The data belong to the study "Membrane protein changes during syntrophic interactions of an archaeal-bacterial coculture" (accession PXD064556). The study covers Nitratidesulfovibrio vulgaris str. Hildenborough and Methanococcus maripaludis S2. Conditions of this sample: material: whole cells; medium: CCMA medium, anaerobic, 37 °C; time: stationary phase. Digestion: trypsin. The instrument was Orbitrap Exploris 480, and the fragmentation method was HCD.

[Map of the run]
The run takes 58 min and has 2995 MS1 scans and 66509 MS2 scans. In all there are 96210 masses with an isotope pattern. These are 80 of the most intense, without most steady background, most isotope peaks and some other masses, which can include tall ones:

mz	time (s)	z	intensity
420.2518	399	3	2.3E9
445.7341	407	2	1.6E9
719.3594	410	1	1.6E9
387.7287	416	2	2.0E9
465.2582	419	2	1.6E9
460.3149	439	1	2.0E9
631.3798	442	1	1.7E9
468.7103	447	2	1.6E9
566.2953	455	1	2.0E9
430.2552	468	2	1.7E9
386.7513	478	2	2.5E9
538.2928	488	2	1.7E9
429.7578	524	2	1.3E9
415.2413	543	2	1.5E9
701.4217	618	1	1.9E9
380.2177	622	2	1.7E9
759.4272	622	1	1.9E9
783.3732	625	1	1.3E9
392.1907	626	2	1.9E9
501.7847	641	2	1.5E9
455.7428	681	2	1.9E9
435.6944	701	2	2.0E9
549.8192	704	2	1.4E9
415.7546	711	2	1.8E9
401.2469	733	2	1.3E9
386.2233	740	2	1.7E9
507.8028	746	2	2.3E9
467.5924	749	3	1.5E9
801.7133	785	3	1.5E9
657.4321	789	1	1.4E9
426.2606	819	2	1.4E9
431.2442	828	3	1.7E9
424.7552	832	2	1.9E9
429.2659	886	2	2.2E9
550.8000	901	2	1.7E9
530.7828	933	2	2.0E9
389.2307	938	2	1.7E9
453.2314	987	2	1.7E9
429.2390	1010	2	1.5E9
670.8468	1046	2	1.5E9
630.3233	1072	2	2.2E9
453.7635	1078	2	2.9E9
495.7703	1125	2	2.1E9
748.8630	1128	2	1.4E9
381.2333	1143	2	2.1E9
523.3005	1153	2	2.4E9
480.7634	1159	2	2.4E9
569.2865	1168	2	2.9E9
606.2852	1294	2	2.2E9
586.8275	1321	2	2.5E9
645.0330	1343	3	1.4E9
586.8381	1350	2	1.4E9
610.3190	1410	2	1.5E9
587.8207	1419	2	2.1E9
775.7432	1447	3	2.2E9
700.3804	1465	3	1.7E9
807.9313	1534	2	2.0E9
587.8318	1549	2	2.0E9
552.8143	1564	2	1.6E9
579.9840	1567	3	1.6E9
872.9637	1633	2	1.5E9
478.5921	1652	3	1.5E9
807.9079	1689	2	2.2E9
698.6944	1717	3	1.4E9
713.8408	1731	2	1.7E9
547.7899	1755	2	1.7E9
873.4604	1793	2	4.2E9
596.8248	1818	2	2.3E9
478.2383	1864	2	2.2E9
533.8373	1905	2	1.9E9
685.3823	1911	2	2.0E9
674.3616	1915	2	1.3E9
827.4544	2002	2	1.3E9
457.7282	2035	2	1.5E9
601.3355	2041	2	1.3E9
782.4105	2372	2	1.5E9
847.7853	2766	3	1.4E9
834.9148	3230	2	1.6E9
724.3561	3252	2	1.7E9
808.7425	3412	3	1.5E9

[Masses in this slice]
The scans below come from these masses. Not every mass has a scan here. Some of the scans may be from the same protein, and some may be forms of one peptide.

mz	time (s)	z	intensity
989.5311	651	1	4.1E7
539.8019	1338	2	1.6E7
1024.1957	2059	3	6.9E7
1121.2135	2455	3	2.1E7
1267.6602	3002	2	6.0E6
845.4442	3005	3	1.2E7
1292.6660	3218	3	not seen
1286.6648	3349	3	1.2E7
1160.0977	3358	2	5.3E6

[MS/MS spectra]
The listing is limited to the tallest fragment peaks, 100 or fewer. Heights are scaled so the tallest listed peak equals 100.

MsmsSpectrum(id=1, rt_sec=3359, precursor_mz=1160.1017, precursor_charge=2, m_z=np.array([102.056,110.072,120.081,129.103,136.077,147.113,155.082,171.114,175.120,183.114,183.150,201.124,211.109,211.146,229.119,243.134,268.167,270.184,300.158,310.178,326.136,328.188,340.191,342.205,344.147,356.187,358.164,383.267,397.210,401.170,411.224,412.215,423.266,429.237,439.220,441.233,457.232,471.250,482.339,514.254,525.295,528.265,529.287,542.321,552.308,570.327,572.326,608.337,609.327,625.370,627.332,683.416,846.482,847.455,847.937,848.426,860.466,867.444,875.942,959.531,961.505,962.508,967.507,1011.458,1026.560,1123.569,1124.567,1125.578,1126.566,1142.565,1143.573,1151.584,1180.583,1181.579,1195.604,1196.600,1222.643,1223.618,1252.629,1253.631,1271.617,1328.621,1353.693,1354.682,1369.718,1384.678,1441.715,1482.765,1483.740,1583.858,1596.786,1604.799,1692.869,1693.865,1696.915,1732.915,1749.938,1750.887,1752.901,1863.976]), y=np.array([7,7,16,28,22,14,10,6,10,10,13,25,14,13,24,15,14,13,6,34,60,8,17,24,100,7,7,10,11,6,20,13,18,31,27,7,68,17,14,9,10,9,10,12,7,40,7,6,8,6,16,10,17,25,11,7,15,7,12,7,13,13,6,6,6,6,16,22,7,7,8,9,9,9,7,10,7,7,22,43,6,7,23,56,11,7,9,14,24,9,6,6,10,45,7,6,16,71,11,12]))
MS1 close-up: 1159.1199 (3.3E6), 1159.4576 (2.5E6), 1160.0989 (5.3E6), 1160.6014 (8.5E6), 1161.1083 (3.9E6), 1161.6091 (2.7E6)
Peak labels:
m/z 102.056: a1
m/z 120.081: imm(F)
m/z 129.103: y1-H2O
m/z 136.077: imm(Y)
m/z 147.113: y1
m/z 201.124: a2
m/z 211.109: b2-H2O
m/z 229.119: b2
m/z 268.167: LGP internal
m/z 310.178: y2
m/z 326.136: b3-H2O
m/z 328.188: VDL internal
m/z 340.191: PLE internal
m/z 342.205: DLL internal
m/z 344.147: b3
m/z 397.210: GPLE internal
m/z 423.266: y3
m/z 429.237: a4
m/z 439.220: b4-H2O
m/z 441.233: PLET internal
m/z 457.232: b4
m/z 552.308: b5-H2O
m/z 570.327: y4
m/z 609.327: b6-H2O
m/z 627.332: b6
m/z 683.416: y5
m/z 846.482: y6
m/z 961.505: y7
m/z 962.508: y7 M+1
m/z 1151.584: prec-NH3^2
m/z 1252.629: y10
m/z 1353.693: y11
m/z 1692.869: y14
Proposed sequence: EVDLLGPLETGAYDYLFIYK
Assignment confidence: confident, 99%

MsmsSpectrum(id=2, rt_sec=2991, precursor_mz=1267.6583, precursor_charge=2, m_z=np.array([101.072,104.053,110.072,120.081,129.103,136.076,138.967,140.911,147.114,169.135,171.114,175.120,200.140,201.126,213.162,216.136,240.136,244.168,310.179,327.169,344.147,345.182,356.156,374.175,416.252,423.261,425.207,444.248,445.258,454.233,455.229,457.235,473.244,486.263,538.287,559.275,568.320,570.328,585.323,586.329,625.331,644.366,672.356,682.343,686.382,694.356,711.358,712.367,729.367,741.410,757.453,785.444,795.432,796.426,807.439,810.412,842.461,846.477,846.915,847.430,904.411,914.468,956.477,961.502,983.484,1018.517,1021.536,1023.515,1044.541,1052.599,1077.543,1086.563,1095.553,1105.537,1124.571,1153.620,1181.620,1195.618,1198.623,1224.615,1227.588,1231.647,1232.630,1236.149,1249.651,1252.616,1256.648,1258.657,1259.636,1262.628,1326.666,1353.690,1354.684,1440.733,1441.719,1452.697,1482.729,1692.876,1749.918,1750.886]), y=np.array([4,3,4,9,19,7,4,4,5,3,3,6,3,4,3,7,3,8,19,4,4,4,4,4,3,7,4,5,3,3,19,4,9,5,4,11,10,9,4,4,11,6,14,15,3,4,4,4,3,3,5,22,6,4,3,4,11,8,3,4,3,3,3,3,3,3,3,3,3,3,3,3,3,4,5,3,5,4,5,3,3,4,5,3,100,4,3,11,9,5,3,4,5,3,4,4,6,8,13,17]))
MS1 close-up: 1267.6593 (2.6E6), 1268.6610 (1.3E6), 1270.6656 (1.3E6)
Compared with scan 1, this peptide measures about 215.11 Da heavier. Shared peaks include that scan's y2, y3, y4, y6, y7, y10, y11 and y14. Shifted by that mass: that scan's b4 to 672.356 (b6 here), b6 to 842.461 (b8 here).
Peak labels:
m/z 120.081: imm(F)
m/z 129.103: y1-H2O
m/z 136.076: imm(Y)
m/z 147.114: y1
m/z 216.136: b2
m/z 310.179: y2
m/z 327.169: b3-H2O
m/z 344.147: EVD internal
m/z 345.182: b3
m/z 416.252: a4
m/z 423.261: y3
m/z 444.248: b4
m/z 559.275: b5
m/z 570.328: y4
m/z 644.366: a6
m/z 672.356: b6
m/z 757.453: a7
m/z 785.444: b7
m/z 842.461: b8
m/z 846.477: y6
m/z 846.915: y14^2
m/z 961.502: y7
m/z 1052.599: b10
m/z 1086.563: y19-H2O^2
m/z 1095.553: y19^2
m/z 1124.571: y8
m/z 1181.620: b11
m/z 1195.618: y9
m/z 1252.616: y10
m/z 1258.657: prec-H2O^2
m/z 1353.690: y11
m/z 1354.684: y11 M+1
m/z 1482.729: y12
m/z 1692.876: y14
Proposed sequence: SKEVDLLGPLETGAYDYLFIYK
Assignment confidence: confident, 99%

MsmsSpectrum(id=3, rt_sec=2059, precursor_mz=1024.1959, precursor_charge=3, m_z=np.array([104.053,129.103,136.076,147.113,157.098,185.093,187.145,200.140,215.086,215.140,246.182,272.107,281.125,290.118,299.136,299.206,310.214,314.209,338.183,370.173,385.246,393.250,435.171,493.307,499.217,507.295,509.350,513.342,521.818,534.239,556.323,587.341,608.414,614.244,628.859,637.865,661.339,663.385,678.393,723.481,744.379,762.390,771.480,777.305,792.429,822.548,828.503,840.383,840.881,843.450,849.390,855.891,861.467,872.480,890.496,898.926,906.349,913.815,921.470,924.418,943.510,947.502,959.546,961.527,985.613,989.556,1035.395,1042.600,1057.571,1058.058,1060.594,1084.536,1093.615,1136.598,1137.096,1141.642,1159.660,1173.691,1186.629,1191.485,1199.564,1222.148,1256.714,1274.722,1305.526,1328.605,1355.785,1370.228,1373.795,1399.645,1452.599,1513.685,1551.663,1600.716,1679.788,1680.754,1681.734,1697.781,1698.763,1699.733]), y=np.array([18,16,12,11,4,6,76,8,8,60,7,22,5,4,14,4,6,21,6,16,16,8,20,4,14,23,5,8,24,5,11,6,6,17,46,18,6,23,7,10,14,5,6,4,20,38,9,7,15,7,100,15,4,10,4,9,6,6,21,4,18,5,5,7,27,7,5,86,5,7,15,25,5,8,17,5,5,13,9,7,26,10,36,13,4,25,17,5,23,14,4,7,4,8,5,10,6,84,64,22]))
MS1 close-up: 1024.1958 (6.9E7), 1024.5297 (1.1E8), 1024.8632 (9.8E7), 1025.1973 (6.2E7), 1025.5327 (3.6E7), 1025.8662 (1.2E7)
Peak labels:
m/z 104.053: imm(M)
m/z 129.103: y1-H2O
m/z 136.076: imm(Y)
m/z 147.113: y1
m/z 157.098: GV internal
m/z 185.093: PS internal
m/z 187.145: a2
m/z 200.140: AK internal
m/z 215.140: b2
m/z 246.182: y2
m/z 272.107: GMT-H2O internal
m/z 281.125: PSN-H2O internal
m/z 290.118: GMT internal
m/z 299.136: PSN internal
m/z 310.214: PIV internal
m/z 314.209: b3
m/z 370.173: PSNA internal
m/z 385.246: b4
m/z 393.250: y3
m/z 493.307: b9^2
m/z 499.217: PSNAE internal
m/z 507.295: y4
m/z 513.342: b5
m/z 521.818: b10^2
m/z 587.341: b11^2
m/z 614.244: PSNAED internal
m/z 628.859: b12-H2O^2
m/z 637.865: b12^2
m/z 661.339: PIVYGM internal
m/z 663.385: y6
m/z 678.393: b13-H2O^2
m/z 723.481: b7
m/z 792.429: y7
m/z 822.548: b8
m/z 840.383: y15-H2O^2
m/z 840.881: y15-NH3^2
m/z 849.390: y15^2
m/z 898.926: y16^2
m/z 921.470: y8
m/z 985.613: b9
m/z 1084.536: y9
m/z 1199.564: y10
m/z 1256.714: b12-H2O
m/z 1274.722: b12
m/z 1328.605: y11
m/z 1355.785: b13-H2O
m/z 1373.795: b13
m/z 1399.645: y12
m/z 1513.685: y13
m/z 1600.716: y14
m/z 1680.754: y15-NH3
m/z 1697.781: y15
Proposed sequence: TIVAKPIVYGMTVPSNAEDYEEGVNFVK
Assignment confidence: confident, 99%

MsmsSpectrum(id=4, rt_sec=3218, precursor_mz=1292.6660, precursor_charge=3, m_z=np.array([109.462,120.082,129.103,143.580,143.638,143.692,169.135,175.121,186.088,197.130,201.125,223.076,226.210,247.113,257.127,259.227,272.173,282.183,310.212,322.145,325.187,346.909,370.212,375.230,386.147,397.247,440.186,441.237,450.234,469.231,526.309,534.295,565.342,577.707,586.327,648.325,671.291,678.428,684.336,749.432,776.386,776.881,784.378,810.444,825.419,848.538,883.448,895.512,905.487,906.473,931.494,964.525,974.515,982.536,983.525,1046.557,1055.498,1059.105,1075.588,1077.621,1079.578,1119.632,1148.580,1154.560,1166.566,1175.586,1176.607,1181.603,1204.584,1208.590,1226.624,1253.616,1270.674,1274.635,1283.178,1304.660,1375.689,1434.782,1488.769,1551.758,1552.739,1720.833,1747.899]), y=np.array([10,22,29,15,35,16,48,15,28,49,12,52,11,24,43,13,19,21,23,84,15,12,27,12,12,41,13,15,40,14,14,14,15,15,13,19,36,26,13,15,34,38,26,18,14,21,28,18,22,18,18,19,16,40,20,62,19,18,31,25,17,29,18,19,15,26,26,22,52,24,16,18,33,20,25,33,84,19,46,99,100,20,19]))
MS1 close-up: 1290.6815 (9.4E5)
Peak labels:
m/z 120.082: imm(F)
m/z 201.125: b2
m/z 223.076: y2
m/z 257.127: AGQ internal
m/z 282.183: PAI internal
m/z 322.145: y3
m/z 325.187: QPV internal
m/z 397.247: PVIS internal
m/z 469.231: PEEI internal
m/z 534.295: y5
m/z 565.342: PVISPA internal
m/z 648.325: b11^2
m/z 671.291: PEEISD internal
m/z 776.386: b14^2
m/z 776.881: b14^2 M+1
m/z 905.487: b8
m/z 974.515: b18^2
m/z 1181.603: b10
m/z 1204.584: y11
m/z 1270.674: prec-CH4SO^3
m/z 1375.689: b27-NH3^2
m/z 1551.758: b14
m/z 1747.899: b16
Proposed sequence: TVLEHPEVFENAGQPVISPAIAVGDVPEEISDLVVM[Oxidation]G with an M+2 precursor
Assignment confidence: fairly confident, 85%
Competing matches: another sequence or form, doubtful, 15%

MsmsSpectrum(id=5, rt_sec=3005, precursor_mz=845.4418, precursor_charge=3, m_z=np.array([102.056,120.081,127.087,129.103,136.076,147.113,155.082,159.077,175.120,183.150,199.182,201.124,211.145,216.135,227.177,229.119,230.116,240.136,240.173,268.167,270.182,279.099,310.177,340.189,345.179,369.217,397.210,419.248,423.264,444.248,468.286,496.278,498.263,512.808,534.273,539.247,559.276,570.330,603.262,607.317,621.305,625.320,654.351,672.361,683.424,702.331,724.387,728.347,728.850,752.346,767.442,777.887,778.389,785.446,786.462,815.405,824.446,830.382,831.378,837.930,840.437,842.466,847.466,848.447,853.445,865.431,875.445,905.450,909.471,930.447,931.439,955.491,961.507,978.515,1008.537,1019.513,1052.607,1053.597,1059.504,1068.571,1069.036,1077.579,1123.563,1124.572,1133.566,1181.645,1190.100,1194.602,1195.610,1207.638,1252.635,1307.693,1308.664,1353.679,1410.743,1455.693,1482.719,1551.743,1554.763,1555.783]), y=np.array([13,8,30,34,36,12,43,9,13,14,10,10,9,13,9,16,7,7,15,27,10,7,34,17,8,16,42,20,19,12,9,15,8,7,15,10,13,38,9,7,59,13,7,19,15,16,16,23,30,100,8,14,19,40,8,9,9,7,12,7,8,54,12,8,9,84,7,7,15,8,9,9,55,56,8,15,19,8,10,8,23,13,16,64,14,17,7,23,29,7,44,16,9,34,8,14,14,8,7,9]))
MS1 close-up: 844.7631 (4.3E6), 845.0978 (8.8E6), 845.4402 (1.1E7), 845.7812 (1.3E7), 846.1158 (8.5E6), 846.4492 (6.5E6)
The same neutral mass as scan 2, at another charge and at about the same time. Recurring here: that scan's y3, y4, y7, y8, y9, y10, y11 and y12.
Peak labels:
m/z 102.056: imm(E)
m/z 120.081: imm(F)
m/z 129.103: y1-H2O
m/z 136.076: imm(Y)
m/z 147.113: y1
m/z 216.135: b2
m/z 230.116: TGA internal
m/z 268.167: LGP internal
m/z 310.177: y2
m/z 340.189: PLE internal
m/z 345.179: b3
m/z 397.210: GPLE internal
m/z 423.264: y3
m/z 444.248: b4
m/z 559.276: b5
m/z 570.330: y4
m/z 654.351: b6-H2O
m/z 672.361: b6
m/z 683.424: y5
m/z 767.442: b7-H2O
m/z 785.446: b7
m/z 824.446: b8-H2O
m/z 837.930: y14-H2O^2
m/z 842.466: b8
m/z 875.445: y15^2
m/z 961.507: y7
m/z 1052.607: b10
m/z 1124.572: y8
m/z 1181.645: b11
m/z 1194.602: b21^2
m/z 1195.610: y9
m/z 1252.635: y10
m/z 1353.679: y11
m/z 1410.743: b14
m/z 1482.719: y12
Proposed sequence: SKEVDLLGPLETGAYDYLFIYK
Assignment confidence: confident, 99%

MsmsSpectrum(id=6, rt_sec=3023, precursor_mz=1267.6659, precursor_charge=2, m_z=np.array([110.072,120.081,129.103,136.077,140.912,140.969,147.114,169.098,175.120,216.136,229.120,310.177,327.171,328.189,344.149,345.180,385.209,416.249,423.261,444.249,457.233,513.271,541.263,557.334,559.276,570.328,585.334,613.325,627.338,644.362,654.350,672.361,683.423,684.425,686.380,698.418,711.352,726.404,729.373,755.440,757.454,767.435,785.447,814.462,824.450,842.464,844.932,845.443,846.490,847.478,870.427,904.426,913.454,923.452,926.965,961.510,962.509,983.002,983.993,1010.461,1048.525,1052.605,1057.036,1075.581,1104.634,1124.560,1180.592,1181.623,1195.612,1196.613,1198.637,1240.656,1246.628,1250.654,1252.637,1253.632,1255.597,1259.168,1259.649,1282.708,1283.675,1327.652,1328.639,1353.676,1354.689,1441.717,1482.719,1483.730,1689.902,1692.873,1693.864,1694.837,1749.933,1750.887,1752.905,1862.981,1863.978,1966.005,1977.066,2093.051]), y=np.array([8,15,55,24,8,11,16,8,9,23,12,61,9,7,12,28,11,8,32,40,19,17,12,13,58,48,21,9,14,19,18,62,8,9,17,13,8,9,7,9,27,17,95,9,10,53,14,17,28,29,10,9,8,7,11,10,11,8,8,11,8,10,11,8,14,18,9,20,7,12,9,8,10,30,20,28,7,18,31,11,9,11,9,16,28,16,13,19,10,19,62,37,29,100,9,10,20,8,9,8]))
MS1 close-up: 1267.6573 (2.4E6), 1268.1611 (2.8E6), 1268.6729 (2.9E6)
The same neutral mass as scan 5, in a different charge state and at about the same time. Recurring here: that scan's y4, y5, y7, y8, y9, y10, y11 and y12.
Peak labels:
m/z 120.081: imm(F)
m/z 129.103: y1-H2O
m/z 136.077: imm(Y)
m/z 147.114: y1
m/z 216.136: b2
m/z 229.120: EV internal
m/z 310.177: y2
m/z 327.171: b3-H2O
m/z 328.189: VDL internal
m/z 344.149: EVD internal
m/z 345.180: b3
m/z 423.261: y3
m/z 444.249: b4
m/z 457.233: EVDL internal
m/z 541.263: b5-H2O
m/z 559.276: b5
m/z 570.328: y4
m/z 644.362: a6
m/z 654.350: b6-H2O
m/z 672.361: b6
m/z 683.423: y5
m/z 757.454: a7
m/z 767.435: b7-H2O
m/z 785.447: b7
m/z 824.450: b8-H2O
m/z 842.464: b8
m/z 844.932: b16^2
m/z 846.490: y6
m/z 961.510: y7
m/z 962.509: y7 M+1
m/z 983.002: b18^2
m/z 1052.605: b10
m/z 1124.560: y8
m/z 1181.623: b11
m/z 1195.612: y9
m/z 1252.637: y10
m/z 1253.632: y10 M+1
m/z 1259.168: prec-NH3^2
m/z 1282.708: b12
m/z 1353.676: y11
m/z 1482.719: y12
m/z 1483.730: y12 M+1
m/z 1692.873: y14
m/z 1862.981: y16
m/z 1863.978: y16 M+1
Proposed sequence: SKEVDLLGPLETGAYDYLFIYK
Assignment confidence: confident, 99%

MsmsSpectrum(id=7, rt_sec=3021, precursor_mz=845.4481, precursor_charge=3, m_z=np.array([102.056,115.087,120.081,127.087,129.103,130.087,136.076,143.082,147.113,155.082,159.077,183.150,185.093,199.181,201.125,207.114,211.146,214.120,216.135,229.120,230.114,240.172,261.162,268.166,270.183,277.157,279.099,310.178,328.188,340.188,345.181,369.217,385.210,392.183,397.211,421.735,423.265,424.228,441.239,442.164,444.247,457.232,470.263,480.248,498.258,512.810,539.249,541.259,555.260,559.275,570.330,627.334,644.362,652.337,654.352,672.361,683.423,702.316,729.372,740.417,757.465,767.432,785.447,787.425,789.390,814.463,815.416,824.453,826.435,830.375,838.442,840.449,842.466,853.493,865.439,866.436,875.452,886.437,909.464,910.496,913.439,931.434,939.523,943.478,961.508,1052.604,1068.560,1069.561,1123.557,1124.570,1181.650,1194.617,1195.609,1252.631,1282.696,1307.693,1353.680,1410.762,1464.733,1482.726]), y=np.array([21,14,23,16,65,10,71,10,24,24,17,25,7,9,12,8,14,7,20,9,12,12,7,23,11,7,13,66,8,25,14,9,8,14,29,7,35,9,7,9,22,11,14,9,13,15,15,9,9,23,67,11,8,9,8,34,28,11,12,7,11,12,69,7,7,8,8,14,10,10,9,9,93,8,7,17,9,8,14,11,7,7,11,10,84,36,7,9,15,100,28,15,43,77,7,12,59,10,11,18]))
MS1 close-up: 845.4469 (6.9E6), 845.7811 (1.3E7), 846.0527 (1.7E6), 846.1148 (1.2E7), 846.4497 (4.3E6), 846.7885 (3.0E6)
The same neutral mass as scan 6, at another charge and at about the same time. The peaks in common include scan 6's y4, y5, y7, y8, y9, y10, y11 and y12.
Peak labels:
m/z 102.056: imm(E)
m/z 120.081: imm(F)
m/z 127.087: GP-CO internal
m/z 129.103: y1-H2O
m/z 130.087: y1-NH3
m/z 136.076: imm(Y)
m/z 147.113: y1
m/z 155.082: GP internal
m/z 159.077: TG internal
m/z 183.150: PL-CO internal
m/z 201.125: EV-CO internal
m/z 211.146: PL internal
m/z 216.135: b2
m/z 229.120: EV internal
m/z 230.114: TGA internal
m/z 261.162: LF internal
m/z 268.166: LGP internal
m/z 277.157: y4-NH3^2
m/z 279.099: YD internal
m/z 310.178: y2
m/z 328.188: VDL internal
m/z 340.188: PLE internal
m/z 345.181: b3
m/z 392.183: DYL internal
m/z 397.211: GPLE internal
m/z 421.735: b8^2
m/z 423.265: y3
m/z 424.228: YLF internal
m/z 441.239: PLET internal
m/z 442.164: YDY internal
m/z 444.247: b4
m/z 457.232: EVDL internal
m/z 470.263: b9^2
m/z 498.258: PLETG internal
m/z 539.249: DYLF internal
m/z 541.259: b5-H2O
m/z 559.275: b5
m/z 570.330: y4
m/z 644.362: a6
m/z 654.352: b6-H2O
m/z 672.361: b6
m/z 683.423: y5
m/z 767.432: b7-H2O
m/z 785.447: b7
m/z 824.453: b8-H2O
m/z 842.466: b8
m/z 866.436: y15-H2O^2
m/z 875.452: y15^2
m/z 939.523: b9
m/z 961.508: y7
m/z 1052.604: b10
m/z 1124.570: y8
m/z 1181.650: b11
m/z 1194.617: b21^2
m/z 1195.609: y9
m/z 1252.631: y10
m/z 1282.696: b12
m/z 1353.680: y11
m/z 1410.762: b14
m/z 1482.726: y12
Proposed sequence: SKEVDLLGPLETGAYDYLFIYK
Assignment confidence: confident, 99%

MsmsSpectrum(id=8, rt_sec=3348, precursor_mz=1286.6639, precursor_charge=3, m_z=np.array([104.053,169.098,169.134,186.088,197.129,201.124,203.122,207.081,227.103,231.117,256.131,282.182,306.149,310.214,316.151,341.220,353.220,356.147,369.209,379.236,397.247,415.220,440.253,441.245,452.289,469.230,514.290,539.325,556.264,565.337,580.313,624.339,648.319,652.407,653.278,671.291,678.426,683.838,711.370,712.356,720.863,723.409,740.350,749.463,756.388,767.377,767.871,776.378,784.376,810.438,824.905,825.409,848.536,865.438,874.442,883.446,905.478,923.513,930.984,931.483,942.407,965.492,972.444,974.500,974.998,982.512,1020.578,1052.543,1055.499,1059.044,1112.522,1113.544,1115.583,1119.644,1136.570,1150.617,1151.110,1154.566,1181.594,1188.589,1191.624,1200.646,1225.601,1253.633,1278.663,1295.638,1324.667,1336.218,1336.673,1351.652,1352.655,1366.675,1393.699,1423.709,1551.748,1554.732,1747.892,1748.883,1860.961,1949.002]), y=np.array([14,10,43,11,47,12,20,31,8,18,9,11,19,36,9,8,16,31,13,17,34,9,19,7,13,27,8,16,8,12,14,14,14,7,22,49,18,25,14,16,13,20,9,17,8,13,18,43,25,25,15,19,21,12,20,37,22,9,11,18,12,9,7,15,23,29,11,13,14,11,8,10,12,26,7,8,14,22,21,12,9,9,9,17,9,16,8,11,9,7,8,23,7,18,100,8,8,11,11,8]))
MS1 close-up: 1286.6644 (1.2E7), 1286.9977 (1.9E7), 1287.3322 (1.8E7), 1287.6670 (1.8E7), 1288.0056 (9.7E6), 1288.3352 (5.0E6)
Peak labels:
m/z 104.053: imm(M)
m/z 201.124: b2
m/z 207.081: y2
m/z 256.131: SPA internal
m/z 282.182: PAI internal
m/z 306.149: y3
m/z 310.214: PVI internal
m/z 316.151: ISD internal
m/z 341.220: IAVG internal
m/z 353.220: PAIA internal
m/z 356.147: PEE internal
m/z 397.247: PVIS internal
m/z 415.220: SDLV internal
m/z 452.289: PAIAV internal
m/z 469.230: PEEI internal
m/z 556.264: PEEIS internal
m/z 565.337: PVISPA internal
m/z 580.313: b5
m/z 648.319: b11^2
m/z 671.291: PEEISD internal
m/z 683.838: b12^2
m/z 712.356: b13^2
m/z 767.377: b14-H2O^2
m/z 767.871: b14-NH3^2
m/z 776.378: b14^2
m/z 824.905: b15^2
m/z 825.409: b15^2 M+1
m/z 865.438: b16-H2O^2
m/z 874.442: b16^2
m/z 905.478: b8
m/z 930.984: b17^2
m/z 931.483: b17^2 M+1
m/z 965.492: b18-H2O^2
m/z 974.500: b18^2
m/z 974.998: b18^2 M+1
m/z 1052.543: b9
m/z 1150.617: b22^2
m/z 1151.110: b22^2 M+1
m/z 1181.594: b10
m/z 1188.589: y11
m/z 1191.624: b23-NH3^2
m/z 1295.638: b11
m/z 1366.675: b12
m/z 1423.709: b13
m/z 1551.748: b14
m/z 1747.892: b16
m/z 1748.883: b16 M+1
m/z 1860.961: b17
Proposed sequence: TVLEHPEVFENAGQPVISPAIAVGDVPEEISDLVVMG
Assignment confidence: fairly confident, 90%

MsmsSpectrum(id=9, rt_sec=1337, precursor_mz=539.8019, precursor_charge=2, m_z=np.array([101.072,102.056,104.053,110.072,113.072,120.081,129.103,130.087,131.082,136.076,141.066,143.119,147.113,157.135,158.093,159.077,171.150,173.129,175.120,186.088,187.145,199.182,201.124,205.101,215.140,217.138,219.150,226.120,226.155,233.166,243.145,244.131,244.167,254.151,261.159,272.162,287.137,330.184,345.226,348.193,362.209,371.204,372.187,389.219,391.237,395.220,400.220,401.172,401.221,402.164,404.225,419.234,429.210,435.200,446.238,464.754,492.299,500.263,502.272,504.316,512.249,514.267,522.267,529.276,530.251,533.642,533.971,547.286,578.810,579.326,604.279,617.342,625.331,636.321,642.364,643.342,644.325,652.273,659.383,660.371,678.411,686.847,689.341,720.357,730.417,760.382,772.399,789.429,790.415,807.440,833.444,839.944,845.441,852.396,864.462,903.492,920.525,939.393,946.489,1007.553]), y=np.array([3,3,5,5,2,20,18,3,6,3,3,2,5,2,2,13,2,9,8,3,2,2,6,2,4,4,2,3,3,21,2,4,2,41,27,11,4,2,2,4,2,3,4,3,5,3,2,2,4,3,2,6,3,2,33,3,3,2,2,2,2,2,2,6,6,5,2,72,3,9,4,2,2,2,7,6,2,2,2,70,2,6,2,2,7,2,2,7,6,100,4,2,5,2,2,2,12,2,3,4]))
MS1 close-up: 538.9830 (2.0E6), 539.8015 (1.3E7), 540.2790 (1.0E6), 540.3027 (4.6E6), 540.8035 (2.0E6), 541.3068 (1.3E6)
Peak labels:
m/z 101.072: imm(Q)
m/z 120.081: imm(F)
m/z 129.103: y1-H2O
m/z 130.087: y1-NH3
m/z 131.082: a2
m/z 141.066: b2-H2O
m/z 147.113: y1
m/z 158.093: GQ-CO internal
m/z 159.077: b2
m/z 173.129: SI-CO internal
m/z 186.088: GQ internal
m/z 187.145: LT-CO internal
m/z 201.124: SI internal
m/z 215.140: LT internal
m/z 243.145: y2-H2O
m/z 244.131: y2-NH3
m/z 244.167: a3
m/z 254.151: b3-H2O
m/z 261.159: y2
m/z 272.162: b3
m/z 287.137: TGQ internal
m/z 330.184: SIF-H2O internal
m/z 348.193: SIF internal
m/z 362.209: FLT internal
m/z 371.204: y3-H2O
m/z 372.187: y3-NH3
m/z 389.219: y3
m/z 391.237: a4
m/z 395.220: y7-H2O^2
m/z 400.220: LTGQ internal
m/z 401.221: b4-H2O
m/z 404.225: y7^2
m/z 419.234: b4
m/z 429.210: y4-NH3
m/z 446.238: y4
m/z 529.276: y5-H2O
m/z 547.286: y5
m/z 642.364: y6-H2O
m/z 643.342: y6-NH3
m/z 660.371: y6
m/z 789.429: y7-H2O
m/z 790.415: y7-NH3
m/z 807.440: y7
m/z 903.492: y8-NH3
m/z 920.525: y8
m/z 1007.553: y9
Proposed sequence: ASIFLTGQNK
Assignment confidence: confident, 99%

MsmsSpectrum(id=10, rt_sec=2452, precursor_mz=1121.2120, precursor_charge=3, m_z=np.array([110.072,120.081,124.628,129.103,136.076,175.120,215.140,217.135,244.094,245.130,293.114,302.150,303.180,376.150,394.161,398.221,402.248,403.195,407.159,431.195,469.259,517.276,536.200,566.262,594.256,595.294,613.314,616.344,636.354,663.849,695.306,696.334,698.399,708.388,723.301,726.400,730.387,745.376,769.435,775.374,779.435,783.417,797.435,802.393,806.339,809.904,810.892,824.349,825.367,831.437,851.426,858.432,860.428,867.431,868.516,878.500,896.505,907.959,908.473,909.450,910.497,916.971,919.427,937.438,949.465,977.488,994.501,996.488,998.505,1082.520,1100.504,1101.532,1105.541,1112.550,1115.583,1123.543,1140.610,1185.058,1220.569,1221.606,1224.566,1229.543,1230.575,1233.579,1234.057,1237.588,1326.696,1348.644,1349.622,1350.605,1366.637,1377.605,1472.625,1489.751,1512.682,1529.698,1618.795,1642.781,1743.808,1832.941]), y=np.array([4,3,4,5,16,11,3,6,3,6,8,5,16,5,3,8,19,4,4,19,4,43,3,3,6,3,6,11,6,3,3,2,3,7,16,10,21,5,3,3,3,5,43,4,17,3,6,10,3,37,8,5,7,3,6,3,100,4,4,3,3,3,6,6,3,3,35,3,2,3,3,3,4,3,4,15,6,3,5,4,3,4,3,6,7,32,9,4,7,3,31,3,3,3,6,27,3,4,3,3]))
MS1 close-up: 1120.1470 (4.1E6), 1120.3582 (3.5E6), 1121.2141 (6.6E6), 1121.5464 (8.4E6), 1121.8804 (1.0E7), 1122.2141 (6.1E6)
Peak labels:
m/z 110.072: imm(H)
m/z 120.081: imm(F)
m/z 136.076: imm(Y)
m/z 175.120: y1
m/z 215.140: TL internal
m/z 217.135: PF-CO internal
m/z 244.094: EN internal
m/z 245.130: PF internal
m/z 293.114: EY internal
m/z 302.150: PFG internal
m/z 303.180: y2
m/z 376.150: YET-H2O internal
m/z 394.161: YET internal
m/z 398.221: b3
m/z 402.248: y3
m/z 407.159: YEN internal
m/z 431.195: PFGE internal
m/z 469.259: b4
m/z 517.276: y4
m/z 536.200: YENE internal
m/z 594.256: PFGEY internal
m/z 613.314: b6
m/z 616.344: y5
m/z 663.849: b13^2
m/z 698.399: a7
m/z 708.388: b7-H2O
m/z 723.301: PFGEYE internal
m/z 726.400: b7
m/z 730.387: y6
m/z 745.376: b14^2
m/z 769.435: a8
m/z 797.435: b8
m/z 809.904: b15^2
m/z 831.437: y7
m/z 851.426: b16-H2O^2
m/z 860.428: b16^2
m/z 878.500: b9-H2O
m/z 896.505: b9
m/z 907.959: b17-H2O^2
m/z 916.971: b17^2
m/z 994.501: y8
m/z 998.505: b18^2
m/z 1105.541: y9-H2O
m/z 1123.543: y9
m/z 1220.569: y10-NH3
m/z 1224.566: y20-H2O^2
m/z 1237.588: y10
m/z 1326.696: b13
m/z 1366.637: y11
m/z 1489.751: b14
m/z 1512.682: y12-NH3
m/z 1529.698: y12
m/z 1618.795: b15
m/z 1642.781: y13
m/z 1832.941: b17
Proposed sequence: IFHAGSLAVPFGEYETLYENEYTNVDVQR
Assignment confidence: confident, 99%

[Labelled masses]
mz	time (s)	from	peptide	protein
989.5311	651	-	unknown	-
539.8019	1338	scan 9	ASIFLTGQNK	MMP1652
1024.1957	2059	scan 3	TIVAKPIVYGMTVPSNAEDYEEGVNFVK	MMP1652
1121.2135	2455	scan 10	IFHAGSLAVPFGEYETLYENEYTNVDVQR	MMP1652
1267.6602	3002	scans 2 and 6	SKEVDLLGPLETGAYDYLFIYK	MMP1652
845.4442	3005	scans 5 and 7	SKEVDLLGPLETGAYDYLFIYK	MMP1652
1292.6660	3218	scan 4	TVLEHPEVFENAGQPVISPAIAVGDVPEEISDLVVM[Oxidation]G with an M+2 precursor	MMP1652
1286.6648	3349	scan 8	TVLEHPEVFENAGQPVISPAIAVGDVPEEISDLVVMG	MMP1652
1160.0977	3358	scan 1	EVDLLGPLETGAYDYLFIYK	MMP1652

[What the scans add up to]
- Scans 1, 2, 3, 4, 5, 6, 7, 8, 9 and 10: 6 peptides of Uncharacterized solute-binding protein MMP1652 (MMP1652, P61618, Methanococcus maripaludis). These scans cover residues 28-56, 206-227 and 258-332 of its 332 residues.